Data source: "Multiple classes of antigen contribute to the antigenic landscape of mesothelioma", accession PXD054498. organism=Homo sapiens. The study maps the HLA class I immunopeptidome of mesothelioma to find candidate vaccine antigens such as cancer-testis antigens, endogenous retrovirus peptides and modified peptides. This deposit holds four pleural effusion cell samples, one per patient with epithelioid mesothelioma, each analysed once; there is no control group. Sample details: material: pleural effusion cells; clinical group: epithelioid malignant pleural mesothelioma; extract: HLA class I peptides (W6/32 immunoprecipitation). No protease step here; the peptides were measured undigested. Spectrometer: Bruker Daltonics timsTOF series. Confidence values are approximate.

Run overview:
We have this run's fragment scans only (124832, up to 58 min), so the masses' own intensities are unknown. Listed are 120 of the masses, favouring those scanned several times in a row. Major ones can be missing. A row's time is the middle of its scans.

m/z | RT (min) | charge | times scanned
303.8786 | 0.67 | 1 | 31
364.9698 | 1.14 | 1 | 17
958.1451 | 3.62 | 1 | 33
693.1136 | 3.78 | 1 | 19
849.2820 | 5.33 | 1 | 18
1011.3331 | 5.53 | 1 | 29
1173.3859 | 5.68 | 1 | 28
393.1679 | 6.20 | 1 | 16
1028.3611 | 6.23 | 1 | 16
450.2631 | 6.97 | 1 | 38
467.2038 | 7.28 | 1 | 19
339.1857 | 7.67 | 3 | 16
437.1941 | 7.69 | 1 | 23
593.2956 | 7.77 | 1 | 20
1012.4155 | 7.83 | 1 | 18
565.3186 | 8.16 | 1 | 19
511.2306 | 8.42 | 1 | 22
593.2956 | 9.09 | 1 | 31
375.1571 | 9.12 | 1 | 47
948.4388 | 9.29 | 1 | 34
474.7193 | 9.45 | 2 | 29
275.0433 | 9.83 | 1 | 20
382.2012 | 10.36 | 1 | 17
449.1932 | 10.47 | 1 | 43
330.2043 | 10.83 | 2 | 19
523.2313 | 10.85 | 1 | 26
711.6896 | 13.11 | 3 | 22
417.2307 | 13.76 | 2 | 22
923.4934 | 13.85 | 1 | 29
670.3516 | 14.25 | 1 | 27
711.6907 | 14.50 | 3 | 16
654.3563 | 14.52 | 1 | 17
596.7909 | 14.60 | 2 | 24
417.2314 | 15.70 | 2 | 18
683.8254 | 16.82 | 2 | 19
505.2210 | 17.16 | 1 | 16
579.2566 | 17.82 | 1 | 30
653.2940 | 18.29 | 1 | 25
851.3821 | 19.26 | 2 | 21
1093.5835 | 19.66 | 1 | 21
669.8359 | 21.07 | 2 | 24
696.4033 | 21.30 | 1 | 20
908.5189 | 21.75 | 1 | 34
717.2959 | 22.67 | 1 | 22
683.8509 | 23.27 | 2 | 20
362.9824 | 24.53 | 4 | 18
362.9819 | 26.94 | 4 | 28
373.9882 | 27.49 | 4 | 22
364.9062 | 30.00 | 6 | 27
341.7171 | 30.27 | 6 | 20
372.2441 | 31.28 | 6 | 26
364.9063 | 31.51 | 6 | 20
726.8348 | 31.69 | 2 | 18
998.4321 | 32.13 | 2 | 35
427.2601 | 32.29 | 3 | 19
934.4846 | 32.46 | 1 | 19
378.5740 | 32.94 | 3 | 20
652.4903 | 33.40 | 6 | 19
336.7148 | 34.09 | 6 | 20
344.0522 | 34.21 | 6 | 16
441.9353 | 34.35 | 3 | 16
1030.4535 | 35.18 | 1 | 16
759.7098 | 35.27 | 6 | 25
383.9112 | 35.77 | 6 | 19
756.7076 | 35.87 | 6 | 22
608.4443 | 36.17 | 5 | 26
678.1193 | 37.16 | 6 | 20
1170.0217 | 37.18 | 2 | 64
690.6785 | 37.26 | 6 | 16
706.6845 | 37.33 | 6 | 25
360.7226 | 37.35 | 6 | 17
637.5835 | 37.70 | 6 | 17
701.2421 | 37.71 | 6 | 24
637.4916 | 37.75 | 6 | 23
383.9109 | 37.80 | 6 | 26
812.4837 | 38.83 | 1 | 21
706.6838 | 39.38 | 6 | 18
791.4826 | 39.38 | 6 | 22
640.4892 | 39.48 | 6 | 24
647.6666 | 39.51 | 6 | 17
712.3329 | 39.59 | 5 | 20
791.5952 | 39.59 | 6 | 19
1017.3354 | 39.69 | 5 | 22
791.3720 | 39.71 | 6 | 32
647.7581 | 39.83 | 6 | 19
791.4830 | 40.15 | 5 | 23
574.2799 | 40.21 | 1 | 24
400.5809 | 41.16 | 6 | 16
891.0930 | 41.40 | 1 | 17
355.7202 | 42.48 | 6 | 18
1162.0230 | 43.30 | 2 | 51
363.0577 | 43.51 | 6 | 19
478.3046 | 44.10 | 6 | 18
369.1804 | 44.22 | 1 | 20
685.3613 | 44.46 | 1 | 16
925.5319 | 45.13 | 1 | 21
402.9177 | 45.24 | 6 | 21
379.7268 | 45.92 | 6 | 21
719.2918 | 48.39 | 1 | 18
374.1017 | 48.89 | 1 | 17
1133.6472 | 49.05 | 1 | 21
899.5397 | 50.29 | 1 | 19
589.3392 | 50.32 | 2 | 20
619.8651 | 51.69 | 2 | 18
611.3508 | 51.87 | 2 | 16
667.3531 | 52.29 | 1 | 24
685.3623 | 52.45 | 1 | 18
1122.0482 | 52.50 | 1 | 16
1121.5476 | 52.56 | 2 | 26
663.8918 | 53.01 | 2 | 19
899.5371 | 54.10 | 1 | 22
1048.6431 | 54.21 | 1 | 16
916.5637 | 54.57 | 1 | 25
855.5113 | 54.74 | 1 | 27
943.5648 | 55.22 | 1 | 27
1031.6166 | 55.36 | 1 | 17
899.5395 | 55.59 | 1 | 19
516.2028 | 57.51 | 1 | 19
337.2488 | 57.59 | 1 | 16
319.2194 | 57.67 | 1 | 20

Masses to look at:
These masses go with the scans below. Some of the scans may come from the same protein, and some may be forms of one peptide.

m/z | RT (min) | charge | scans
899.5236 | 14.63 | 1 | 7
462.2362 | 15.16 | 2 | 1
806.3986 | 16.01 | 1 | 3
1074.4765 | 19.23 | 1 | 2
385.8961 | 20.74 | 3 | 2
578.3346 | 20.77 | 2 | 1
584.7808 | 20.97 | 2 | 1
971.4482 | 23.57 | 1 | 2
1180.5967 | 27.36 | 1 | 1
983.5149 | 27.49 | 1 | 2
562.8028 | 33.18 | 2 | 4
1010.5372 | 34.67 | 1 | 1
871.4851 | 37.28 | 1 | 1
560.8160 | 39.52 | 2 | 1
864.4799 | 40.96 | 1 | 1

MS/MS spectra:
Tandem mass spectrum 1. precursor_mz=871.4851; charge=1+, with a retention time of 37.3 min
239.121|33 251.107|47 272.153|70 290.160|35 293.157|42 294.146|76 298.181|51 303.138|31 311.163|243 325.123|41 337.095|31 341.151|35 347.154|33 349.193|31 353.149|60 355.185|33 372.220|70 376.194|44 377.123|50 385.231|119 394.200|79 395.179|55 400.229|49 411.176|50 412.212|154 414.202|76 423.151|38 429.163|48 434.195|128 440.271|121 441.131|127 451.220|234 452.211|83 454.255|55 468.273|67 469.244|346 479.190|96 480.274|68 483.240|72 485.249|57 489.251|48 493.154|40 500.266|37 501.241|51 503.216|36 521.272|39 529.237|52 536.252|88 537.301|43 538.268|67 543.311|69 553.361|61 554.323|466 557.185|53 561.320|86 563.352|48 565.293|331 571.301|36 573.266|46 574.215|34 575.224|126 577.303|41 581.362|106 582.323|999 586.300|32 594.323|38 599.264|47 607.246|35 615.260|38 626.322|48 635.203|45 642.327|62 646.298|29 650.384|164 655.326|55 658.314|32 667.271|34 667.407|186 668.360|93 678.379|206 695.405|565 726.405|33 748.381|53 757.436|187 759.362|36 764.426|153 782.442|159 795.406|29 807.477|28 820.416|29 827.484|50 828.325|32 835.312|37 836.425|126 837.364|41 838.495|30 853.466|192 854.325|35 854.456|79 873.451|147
First choice: NPVTGLLSA - secure
Source protein: Phosphorylase b kinase regulatory subunit alpha, liver isoform (PHKA2, P46019)
What each peak is: y3 (290.16), y6 (561.32), y8 (757.44), b3 (311.16), b4 (412.21), b5 (469.24), b6 (582.32), b7 (695.41), b8 (782.44), y4-H2O (385.23), y6-H2O (543.31), b4-H2O (394.20), b4-NH3 (395.18), b5-H2O (451.22), b5-NH3 (452.21), b6-NH3 (565.29), b7-NH3 (678.38), b8-H2O (764.43), a6 (554.32), a7 (667.41), p-H2O (853.47), p-NH3 (854.46), int(PVTGL) (468.27), int(PVTGLL) (581.36)

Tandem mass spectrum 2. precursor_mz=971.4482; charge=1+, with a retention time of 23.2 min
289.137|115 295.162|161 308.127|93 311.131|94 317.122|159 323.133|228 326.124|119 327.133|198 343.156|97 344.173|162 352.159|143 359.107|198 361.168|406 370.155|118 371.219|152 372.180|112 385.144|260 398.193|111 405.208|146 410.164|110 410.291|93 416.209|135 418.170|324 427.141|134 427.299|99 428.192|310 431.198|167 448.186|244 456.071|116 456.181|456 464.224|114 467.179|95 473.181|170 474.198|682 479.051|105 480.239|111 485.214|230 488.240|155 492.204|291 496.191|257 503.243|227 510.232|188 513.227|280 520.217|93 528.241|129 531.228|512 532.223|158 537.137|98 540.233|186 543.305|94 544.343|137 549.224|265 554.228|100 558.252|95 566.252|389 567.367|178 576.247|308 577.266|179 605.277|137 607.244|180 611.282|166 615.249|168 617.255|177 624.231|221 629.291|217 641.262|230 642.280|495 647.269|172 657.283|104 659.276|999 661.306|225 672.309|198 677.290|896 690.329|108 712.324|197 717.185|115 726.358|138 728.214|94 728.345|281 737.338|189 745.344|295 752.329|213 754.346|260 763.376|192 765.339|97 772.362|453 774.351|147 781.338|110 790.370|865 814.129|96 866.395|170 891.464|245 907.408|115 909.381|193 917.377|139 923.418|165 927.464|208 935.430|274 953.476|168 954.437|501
First choice: TSATMGQLY - secure
Source protein: Gamma-aminobutyric acid receptor-associated protein-like 1 (GABARAPL1, Q9H0R8) (or a close relative)
What each peak is: y2 (295.16), y4 (480.24), y5 (611.28), y6 (712.32), b4 (361.17), b5 (492.20), b6 (549.22), b7 (677.29), b8 (790.37), y3-H2O (405.21), y7-H2O (765.34), b4-H2O (343.16), b5-H2O (474.20), b6-H2O (531.23), b7-H2O (659.28), b8-H2O (772.36), int(MGQ) (317.12), int(TMGQ) (418.17), b6-H2O iso1 (532.22)

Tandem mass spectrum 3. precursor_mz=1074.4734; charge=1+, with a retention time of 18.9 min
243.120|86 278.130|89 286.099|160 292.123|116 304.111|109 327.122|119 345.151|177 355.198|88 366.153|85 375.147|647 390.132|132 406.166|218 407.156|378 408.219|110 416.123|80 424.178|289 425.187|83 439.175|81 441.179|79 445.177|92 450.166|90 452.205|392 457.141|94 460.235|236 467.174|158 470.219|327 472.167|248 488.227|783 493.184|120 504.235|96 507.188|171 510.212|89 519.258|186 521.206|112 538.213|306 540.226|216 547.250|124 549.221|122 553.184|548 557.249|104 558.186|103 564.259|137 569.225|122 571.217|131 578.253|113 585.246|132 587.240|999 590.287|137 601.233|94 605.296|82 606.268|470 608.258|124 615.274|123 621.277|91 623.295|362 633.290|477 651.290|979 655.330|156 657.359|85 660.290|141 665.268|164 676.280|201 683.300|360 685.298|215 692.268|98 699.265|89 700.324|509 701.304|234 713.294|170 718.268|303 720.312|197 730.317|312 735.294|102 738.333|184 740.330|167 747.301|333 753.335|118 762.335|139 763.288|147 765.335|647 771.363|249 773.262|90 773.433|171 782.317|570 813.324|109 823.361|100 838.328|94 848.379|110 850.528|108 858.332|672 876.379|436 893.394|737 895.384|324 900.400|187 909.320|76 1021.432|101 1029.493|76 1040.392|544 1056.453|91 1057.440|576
First choice: SSEALYNQY - secure
Source protein: KIF-binding protein (KIFBP, Q96EK5)
What each peak is: y3 (424.18), y4 (587.24), y5 (700.32), y6 (771.36), y7 (900.40), b3 (304.11), b4 (375.15), b5 (488.23), b6 (651.29), b7 (765.34), b8 (893.39), y2-H2O (292.12), y3-H2O (406.17), y4-H2O (569.23), y5-NH3 (683.30), b5-H2O (470.22), a5 (460.24), a6 (623.30), p-H2O (1056.45), p-NH3 (1057.44), int(LYNQ) (519.26), y3 iso1 (425.19)

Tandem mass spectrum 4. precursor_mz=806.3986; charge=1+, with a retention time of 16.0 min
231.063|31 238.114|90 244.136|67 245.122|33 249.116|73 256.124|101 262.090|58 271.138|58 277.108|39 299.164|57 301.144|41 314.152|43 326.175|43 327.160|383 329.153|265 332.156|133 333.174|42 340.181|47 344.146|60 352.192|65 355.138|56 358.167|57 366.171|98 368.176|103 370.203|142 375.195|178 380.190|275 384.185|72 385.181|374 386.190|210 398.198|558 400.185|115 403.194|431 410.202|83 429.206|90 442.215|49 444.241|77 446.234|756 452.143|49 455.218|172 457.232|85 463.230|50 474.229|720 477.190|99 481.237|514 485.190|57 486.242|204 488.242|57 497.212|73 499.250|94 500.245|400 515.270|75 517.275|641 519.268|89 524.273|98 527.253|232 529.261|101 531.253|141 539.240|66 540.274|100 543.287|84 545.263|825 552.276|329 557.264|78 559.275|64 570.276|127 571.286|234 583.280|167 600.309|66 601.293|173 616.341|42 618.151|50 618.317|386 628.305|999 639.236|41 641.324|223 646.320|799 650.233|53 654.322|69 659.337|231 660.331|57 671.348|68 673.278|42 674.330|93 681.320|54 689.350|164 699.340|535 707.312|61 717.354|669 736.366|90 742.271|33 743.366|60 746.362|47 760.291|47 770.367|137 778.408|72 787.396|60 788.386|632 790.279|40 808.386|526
First choice: FPSAAATAA - secure
Source protein: mRNA decay activator protein ZFP36L1 (ZFP36L1, Q07352)
What each peak is: y4 (333.17), y8 (659.34), b2 (245.12), b3 (332.16), b4 (403.19), b5 (474.23), b6 (545.26), b7 (646.32), b8 (717.35), y5-H2O (386.19), y6-H2O (457.23), y8-H2O (641.32), b4-H2O (385.18), b6-H2O (527.25), b7-H2O (628.31), b8-H2O (699.34), a4 (375.20), a5 (446.23), a6 (517.28), a7 (618.32), a8 (689.35), p-H2O (788.39), int(PSA-H2O) (238.11), int(PSA) (256.12), int(SAAA) (301.14), int(PSAA) (327.16), int(PSAAA) (398.20), int(PSAAAT) (499.25), y8 iso1 (660.33)

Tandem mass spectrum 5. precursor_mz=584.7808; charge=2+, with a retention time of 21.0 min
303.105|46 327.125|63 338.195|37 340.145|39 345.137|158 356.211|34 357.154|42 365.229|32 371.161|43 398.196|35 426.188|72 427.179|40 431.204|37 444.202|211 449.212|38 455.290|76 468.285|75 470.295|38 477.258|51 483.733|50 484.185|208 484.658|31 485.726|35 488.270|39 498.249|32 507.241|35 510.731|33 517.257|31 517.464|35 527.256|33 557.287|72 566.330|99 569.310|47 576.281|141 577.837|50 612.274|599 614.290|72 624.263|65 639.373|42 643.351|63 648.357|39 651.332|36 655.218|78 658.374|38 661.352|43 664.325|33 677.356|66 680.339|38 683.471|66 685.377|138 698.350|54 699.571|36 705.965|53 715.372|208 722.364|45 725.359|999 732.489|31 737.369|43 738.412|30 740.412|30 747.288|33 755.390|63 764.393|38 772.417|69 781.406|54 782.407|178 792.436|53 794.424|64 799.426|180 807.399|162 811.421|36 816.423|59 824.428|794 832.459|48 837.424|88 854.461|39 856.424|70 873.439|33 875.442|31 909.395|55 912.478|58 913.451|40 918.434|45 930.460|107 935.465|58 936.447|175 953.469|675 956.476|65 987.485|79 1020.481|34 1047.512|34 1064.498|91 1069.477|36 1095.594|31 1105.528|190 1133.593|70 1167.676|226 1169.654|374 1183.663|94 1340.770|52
First choice: NTEVLKNMGY - secure
Source protein: Charged multivesicular body protein 4b (CHMP4B, Q9H444)
What each peak is: y4 (484.19), y5 (612.27), y6 (725.36), y7 (824.43), y8 (953.47), b3 (345.14), b4 (444.20), b5 (557.29), b6 (685.38), b7 (799.43), b8 (930.46), b9 (987.49), y7-NH3 (807.40), y8-H2O (935.47), y8-NH3 (936.45), b3-H2O (327.13), b4-H2O (426.19), b4-NH3 (427.18), b7-H2O (781.41), b7-NH3 (782.41), b8-NH3 (913.45), b9-NH3 2+ (485.73), int(NMG) (303.11), int(KNMG) (431.20), int(VLKN) (455.29), int(EVLK) (470.30)

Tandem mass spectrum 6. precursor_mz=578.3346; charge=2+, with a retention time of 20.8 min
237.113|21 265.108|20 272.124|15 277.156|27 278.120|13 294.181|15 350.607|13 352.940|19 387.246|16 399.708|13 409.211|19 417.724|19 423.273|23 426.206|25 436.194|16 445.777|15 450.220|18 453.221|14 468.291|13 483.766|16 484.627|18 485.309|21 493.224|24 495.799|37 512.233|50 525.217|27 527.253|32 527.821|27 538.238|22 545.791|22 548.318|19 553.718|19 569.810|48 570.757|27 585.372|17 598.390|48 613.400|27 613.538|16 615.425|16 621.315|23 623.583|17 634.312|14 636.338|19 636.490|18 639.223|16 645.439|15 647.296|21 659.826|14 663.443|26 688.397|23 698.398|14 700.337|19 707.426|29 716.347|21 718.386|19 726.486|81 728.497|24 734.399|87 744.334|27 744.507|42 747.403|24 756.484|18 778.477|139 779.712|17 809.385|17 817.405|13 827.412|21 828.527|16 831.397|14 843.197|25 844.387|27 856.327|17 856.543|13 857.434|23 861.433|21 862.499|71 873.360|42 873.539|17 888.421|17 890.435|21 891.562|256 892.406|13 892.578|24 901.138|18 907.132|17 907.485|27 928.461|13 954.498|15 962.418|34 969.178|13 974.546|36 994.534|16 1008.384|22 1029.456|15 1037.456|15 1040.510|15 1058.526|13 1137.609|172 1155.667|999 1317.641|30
First choice: TYLDKIKKF - secure
Source protein: Nesprin-2 (SYNE2, Q8WXH0)
What each peak is: y2 (294.18), y5 (663.44), y6 (778.48), y7 (891.56), y8 2+ (527.82), b2 (265.11), b4 (493.22), b5 (621.32), b6 (734.40), b7 (862.50), b8 2+ (495.80), y2-NH3 (277.16), y7-H2O (873.54), a2 (237.11), p-NH3 2+ (569.81), p (1155.67), int(DKIK) (485.31), y7 iso1 (892.58)

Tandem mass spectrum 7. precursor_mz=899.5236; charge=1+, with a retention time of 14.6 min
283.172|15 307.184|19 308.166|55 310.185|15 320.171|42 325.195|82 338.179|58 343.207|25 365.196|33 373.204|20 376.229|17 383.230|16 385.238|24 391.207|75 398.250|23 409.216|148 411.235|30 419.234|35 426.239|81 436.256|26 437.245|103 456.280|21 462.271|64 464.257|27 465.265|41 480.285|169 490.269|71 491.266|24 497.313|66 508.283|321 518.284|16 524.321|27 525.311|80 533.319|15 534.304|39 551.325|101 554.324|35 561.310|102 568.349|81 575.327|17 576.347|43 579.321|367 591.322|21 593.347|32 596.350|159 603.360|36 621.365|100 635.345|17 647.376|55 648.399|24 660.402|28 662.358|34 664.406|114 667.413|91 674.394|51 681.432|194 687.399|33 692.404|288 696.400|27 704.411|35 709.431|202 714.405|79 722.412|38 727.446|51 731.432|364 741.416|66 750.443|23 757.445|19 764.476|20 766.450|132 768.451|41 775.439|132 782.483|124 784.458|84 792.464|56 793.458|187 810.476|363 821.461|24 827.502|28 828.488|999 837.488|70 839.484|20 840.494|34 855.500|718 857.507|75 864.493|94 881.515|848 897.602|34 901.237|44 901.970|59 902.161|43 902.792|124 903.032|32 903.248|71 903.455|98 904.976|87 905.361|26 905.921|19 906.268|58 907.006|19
First choice: APRTVALTA - secure
Source protein: HLA class II histocompatibility antigen, DP beta 1 chain (HLA-DPB1, P04440)
What each peak is: y6 (575.33), y7 (731.43), y8 (828.49), b3 (325.20), b4 (426.24), b5 (525.31), b6 (596.35), b7 (709.43), b8 (810.48), y5-H2O (456.28), y7-NH3 (714.41), b4-NH3 (409.22), b5-NH3 (508.28), b6-NH3 (579.32), b7-NH3 (692.40), b8-H2O (792.46), b8-NH3 (793.46), a4 (398.25), a5 (497.31), a6 (568.35), a7 (681.43), a8 (782.48), p-H2O (881.52), int(TVAL) (385.24)

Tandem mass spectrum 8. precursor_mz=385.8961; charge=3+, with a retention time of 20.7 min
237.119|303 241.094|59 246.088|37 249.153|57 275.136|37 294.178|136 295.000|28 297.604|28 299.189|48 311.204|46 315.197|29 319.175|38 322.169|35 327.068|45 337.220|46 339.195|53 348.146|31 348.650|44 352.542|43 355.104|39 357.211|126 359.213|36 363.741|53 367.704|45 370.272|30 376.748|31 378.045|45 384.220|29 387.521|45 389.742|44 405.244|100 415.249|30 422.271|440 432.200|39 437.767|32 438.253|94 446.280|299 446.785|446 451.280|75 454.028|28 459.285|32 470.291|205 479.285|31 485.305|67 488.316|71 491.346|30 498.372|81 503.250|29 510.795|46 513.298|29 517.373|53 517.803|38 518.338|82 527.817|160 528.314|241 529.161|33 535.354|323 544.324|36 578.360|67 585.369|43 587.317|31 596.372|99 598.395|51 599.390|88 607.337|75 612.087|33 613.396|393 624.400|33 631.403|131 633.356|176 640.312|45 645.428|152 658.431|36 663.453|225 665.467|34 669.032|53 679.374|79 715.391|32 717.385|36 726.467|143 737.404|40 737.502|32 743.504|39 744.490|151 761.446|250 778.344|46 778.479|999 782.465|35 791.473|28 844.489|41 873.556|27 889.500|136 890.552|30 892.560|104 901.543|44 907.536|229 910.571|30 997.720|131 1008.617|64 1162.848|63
Same neutral mass as scan 6, at another charge and at about the same time. Recurring here: that scan's y2, y5, y6 and y8 2+.
First choice: TYLDKIKKF - secure
Source protein: Nesprin-2 (SYNE2, Q8WXH0)
What each peak is: y2 (294.18), y3 (422.27), y4 (535.35), y5 (663.45), y6 (778.48), y6 2+ (389.74), y7 2+ (446.28), y8 2+ (527.82), b6 2+ (367.70), y3-NH3 (405.24), y4-NH3 (518.34), y6-NH3 (761.45), y7-H2O (873.56), y7-NH3 2+ (437.77), b6-NH3 (717.39), b7-H2O (844.49), a2 (237.12), int(LDK) (357.21), int(KIK) (370.27), int(LDKI) (470.29), int(DKIK) (485.31), int(KIKK) (498.37)

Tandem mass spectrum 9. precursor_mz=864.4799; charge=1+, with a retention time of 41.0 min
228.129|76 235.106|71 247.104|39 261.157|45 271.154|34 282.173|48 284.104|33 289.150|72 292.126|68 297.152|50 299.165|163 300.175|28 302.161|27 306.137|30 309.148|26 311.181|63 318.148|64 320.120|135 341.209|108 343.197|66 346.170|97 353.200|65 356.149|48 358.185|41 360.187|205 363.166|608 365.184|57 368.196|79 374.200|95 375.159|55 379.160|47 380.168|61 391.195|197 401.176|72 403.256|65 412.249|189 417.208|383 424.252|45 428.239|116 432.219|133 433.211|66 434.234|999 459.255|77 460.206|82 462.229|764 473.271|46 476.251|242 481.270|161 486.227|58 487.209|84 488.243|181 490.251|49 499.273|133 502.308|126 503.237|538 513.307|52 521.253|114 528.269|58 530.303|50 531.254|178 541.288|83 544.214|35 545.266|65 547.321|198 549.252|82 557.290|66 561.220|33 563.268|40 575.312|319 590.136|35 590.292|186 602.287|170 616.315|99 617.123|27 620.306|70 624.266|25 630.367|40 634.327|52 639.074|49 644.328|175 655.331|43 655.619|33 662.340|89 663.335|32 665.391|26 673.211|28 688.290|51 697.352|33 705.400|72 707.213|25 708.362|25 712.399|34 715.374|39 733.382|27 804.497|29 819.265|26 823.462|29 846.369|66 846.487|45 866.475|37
First choice: AYAGVISAL - favoured; or FSQVLSAL - outside chance
Source protein: BRCA2-interacting transcriptional repressor EMSY (EMSY, Q7Z589), if the peptide is right
What each peak is under the best match: y4 (403.26), y5 (502.31), y7 (630.37), b2 (235.11), b3 (306.14), b4 (363.17), b5 (462.23), b6 (575.31), b7 (662.34), b8 (733.38), b6-H2O (557.29), b7-H2O (644.33), b8-H2O (715.37), a5 (434.23), a6 (547.32), p-H2O (846.49), int(AGV) (228.13), int(YAG) (292.13), int(AGVI) (341.21), int(YAGV) (391.20), b7 iso1 (663.34)

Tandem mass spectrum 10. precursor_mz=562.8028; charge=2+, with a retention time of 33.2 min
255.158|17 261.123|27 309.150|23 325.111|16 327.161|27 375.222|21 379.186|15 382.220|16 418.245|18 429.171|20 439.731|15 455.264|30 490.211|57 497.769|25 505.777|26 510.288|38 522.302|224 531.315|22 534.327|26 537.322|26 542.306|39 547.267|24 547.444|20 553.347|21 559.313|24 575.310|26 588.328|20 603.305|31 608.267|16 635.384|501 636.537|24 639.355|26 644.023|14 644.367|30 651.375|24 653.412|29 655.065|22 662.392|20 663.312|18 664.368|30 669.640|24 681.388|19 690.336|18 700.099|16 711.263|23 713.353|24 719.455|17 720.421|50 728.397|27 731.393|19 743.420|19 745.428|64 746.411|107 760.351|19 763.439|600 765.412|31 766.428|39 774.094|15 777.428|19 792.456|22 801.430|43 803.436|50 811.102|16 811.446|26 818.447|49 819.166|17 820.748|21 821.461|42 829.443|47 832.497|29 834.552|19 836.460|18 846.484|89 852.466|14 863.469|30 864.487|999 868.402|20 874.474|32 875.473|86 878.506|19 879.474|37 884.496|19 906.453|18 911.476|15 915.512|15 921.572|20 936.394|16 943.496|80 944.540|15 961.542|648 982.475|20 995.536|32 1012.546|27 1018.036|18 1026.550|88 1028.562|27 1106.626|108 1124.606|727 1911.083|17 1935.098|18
First choice: YPTQLFRTV - secure
Source protein: ETS-related transcription factor Elf-1 (ELF1, P32519)
What each peak is: y3 (375.22), y4 (522.30), y5 (635.38), y6 (763.44), y6 2+ (382.22), y7 (864.49), y8 (961.54), b2 (261.12), b4 (490.21), b5 (603.31), b7 (906.45), y6-H2O (745.43), y6-NH3 (746.41), y7-H2O (846.48), y8-H2O (943.50), y8-NH3 (944.54), a5 (575.31), p (1124.61), int(PTQ-H2O) (309.15), int(PTQ) (327.16), int(PTQLFR) (743.42)

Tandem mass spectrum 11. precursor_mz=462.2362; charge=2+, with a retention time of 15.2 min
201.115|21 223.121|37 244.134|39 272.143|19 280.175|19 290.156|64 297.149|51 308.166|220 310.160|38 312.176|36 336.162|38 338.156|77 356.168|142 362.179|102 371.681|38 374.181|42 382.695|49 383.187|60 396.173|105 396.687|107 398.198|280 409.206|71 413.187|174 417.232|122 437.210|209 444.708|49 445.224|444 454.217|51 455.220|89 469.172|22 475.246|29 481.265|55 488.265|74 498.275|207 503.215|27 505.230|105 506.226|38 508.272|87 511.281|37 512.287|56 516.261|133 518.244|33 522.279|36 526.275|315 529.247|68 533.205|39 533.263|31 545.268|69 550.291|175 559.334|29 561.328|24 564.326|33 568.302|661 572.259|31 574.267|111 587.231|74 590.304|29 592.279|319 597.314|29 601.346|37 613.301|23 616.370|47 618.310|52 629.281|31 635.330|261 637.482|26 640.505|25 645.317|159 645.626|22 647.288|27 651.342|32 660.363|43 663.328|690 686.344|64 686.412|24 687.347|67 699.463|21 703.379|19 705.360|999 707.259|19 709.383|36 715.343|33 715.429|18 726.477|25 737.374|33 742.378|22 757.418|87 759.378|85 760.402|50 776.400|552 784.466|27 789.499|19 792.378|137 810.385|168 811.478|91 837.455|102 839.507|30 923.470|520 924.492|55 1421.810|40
First choice: FAHGIHEL - secure
Source protein: mRNA decay activator protein ZFP36L1 (ZFP36L1, Q07352)
What each peak is: y3 (398.20), y4 (511.28), y5 (568.30), y6 (705.36), y7 (776.40), b3 (356.17), b4 (413.19), b5 (526.28), b6 (663.33), b7 (792.38), b7 2+ (396.69), y5-H2O (550.29), y6-H2O (687.35), b3-H2O (338.16), b6-H2O (645.32), a5 (498.28), a6 (635.33), p (923.47), int(HGI) (308.17), int(GIHE) (437.21), int(HGIH) (445.22)

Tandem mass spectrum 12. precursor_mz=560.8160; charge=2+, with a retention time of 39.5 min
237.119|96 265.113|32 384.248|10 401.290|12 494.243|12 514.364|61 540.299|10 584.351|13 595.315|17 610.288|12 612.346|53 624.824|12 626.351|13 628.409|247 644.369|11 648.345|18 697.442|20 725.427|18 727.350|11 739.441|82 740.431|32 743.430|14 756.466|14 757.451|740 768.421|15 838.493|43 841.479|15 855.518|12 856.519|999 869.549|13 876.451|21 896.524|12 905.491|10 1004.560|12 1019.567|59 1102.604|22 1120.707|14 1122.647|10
First choice: TYVENLRLL - secure
Source protein: Nesprin-2 (SYNE2, Q8WXH0)
What each peak is: y3 (401.29), y4 (514.36), y5 (628.41), y6 (757.45), y7 (856.52), y8 (1019.57), b2 (265.11), b7 (876.45), y6-H2O (739.44), y6-NH3 (740.43), y7-H2O (838.49), a2 (237.12)

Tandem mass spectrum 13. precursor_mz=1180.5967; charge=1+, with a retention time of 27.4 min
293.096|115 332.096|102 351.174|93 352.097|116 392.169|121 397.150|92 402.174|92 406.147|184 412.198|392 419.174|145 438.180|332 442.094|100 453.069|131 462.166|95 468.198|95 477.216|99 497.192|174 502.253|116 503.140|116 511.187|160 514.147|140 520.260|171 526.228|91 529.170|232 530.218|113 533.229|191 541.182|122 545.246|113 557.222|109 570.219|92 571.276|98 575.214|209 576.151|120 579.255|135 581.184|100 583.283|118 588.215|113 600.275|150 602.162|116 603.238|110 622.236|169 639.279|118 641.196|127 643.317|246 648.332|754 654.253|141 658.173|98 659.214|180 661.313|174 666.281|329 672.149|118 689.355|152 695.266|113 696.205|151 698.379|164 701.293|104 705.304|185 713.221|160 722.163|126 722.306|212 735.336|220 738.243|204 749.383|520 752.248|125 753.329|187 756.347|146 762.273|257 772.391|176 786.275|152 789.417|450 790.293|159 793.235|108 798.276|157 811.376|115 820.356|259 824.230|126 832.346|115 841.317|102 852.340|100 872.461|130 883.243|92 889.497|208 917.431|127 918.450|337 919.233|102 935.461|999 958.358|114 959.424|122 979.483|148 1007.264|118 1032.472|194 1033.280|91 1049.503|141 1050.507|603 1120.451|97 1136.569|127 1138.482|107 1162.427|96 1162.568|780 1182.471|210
First choice: EYVKQTWNL - secure
Source protein: Tyrosine-protein kinase SYK (SYK, P43405)
What each peak is: y5 (661.31), y6 (789.42), b3 (392.17), b4 (520.26), b5 (648.33), b6 (749.38), b7 (935.46), b8 (1049.50), y5-H2O (643.32), y6-NH3 (772.39), b4-H2O (502.25), b7-H2O (917.43), b7-NH3 (918.45), b8-NH3 (1032.47), p-H2O (1162.57), int(TWN) (402.17)

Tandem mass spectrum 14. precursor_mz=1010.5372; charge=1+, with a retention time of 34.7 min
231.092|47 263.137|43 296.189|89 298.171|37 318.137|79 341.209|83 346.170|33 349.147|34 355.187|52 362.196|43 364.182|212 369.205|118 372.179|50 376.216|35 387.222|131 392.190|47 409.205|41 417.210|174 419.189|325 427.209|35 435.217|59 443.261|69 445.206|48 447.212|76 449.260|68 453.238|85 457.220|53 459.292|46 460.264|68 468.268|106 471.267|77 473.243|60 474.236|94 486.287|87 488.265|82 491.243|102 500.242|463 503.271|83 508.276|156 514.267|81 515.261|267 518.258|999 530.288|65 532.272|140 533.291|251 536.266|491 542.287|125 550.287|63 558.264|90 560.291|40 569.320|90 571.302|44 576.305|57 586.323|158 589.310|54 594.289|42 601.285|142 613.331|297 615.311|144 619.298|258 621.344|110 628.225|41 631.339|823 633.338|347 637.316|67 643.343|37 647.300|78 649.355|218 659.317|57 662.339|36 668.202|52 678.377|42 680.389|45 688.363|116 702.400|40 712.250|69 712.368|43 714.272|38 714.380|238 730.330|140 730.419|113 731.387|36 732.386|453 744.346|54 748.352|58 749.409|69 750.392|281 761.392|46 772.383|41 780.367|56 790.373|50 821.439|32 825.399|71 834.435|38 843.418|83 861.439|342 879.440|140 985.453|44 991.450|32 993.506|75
First choice: VYTATITEI - probable
Source protein: Polyribonucleotide nucleotidyltransferase 1, mitochondrial (PNPT1, Q8TCS8)
What each peak is: y3 (362.20), y5 (576.31), b2 (263.14), b3 (364.18), b4 (435.22), b5 (536.27), b6 (649.36), b7 (750.39), b8 (879.44), b4-H2O (417.21), b5-H2O (518.26), b6-H2O (631.34), b7-H2O (732.39), b8-H2O (861.44), a5 (508.28), p-NH3 (993.51), int(TATI) (387.22)

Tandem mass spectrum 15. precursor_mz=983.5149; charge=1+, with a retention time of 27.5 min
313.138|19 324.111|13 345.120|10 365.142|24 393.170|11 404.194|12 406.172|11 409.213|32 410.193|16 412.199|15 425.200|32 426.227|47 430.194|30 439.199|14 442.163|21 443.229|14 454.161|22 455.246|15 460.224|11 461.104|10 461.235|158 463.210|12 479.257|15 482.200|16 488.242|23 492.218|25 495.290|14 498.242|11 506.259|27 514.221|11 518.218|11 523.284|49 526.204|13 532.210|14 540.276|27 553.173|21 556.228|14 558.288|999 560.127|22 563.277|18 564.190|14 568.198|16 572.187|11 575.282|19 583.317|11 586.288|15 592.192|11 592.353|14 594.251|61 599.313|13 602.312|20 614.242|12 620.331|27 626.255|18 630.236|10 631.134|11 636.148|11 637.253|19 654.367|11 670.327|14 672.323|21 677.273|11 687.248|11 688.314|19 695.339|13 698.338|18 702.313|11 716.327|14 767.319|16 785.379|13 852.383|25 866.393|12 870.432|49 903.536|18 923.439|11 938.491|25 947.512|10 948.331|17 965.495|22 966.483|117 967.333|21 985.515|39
First choice: IPTNPPPTF - secure
Source protein: Serine/threonine-protein kinase 3 (STK3, Q13188) (or a close relative)
What each peak is: y4 (461.24), y5 (558.29), y6 (672.32), y8 (870.43), b4 (426.23), b5 (523.28), b6 (620.33), y4-H2O (443.23), y5-H2O (540.28), b4-NH3 (409.21), b5-NH3 (506.26), b6-H2O (602.31), a5 (495.29), p-H2O (965.50), p-NH3 (966.48), int(PTNP) (410.19)

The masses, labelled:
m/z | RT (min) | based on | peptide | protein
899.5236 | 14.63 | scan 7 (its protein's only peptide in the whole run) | APRTVALTA | HLA-DPB1 (rests on one peptide)
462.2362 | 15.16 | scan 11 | FAHGIHEL | ZFP36L1
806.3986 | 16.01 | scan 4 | FPSAAATAA | ZFP36L1
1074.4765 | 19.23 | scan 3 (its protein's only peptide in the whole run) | SSEALYNQY | KIFBP (rests on one peptide)
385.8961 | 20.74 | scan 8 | TYLDKIKKF | SYNE2
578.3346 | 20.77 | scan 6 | TYLDKIKKF | SYNE2
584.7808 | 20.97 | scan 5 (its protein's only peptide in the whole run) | NTEVLKNMGY | CHMP4B (rests on one peptide)
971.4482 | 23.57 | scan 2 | TSATMGQLY | GABARAPL1 (or a close relative)
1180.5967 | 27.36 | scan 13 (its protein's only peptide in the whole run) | EYVKQTWNL | SYK (rests on one peptide)
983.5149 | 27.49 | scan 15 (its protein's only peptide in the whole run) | IPTNPPPTF | STK3 (or a close relative) (rests on one peptide)
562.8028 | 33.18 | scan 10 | YPTQLFRTV | ELF1
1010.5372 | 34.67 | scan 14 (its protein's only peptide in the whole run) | VYTATITEI | PNPT1 (rests on one peptide)
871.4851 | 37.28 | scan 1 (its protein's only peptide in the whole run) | NPVTGLLSA | PHKA2 (rests on one peptide)
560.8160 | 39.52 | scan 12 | TYVENLRLL | SYNE2
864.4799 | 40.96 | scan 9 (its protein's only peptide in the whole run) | AYAGVISAL (uncertain) | EMSY, if the peptide is right (rests on one peptide)

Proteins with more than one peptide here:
- Scans 4 and 11: 2 peptides of mRNA decay activator protein ZFP36L1 (ZFP36L1, Q07352). These scans cover residues 137-144 and 207-215 of its 338 residues.
- Scans 6, 8 and 12: 2 peptides of Nesprin-2 (SYNE2, Q8WXH0). These scans cover residues 590-598 and 2555-2563 of its 6885 residues.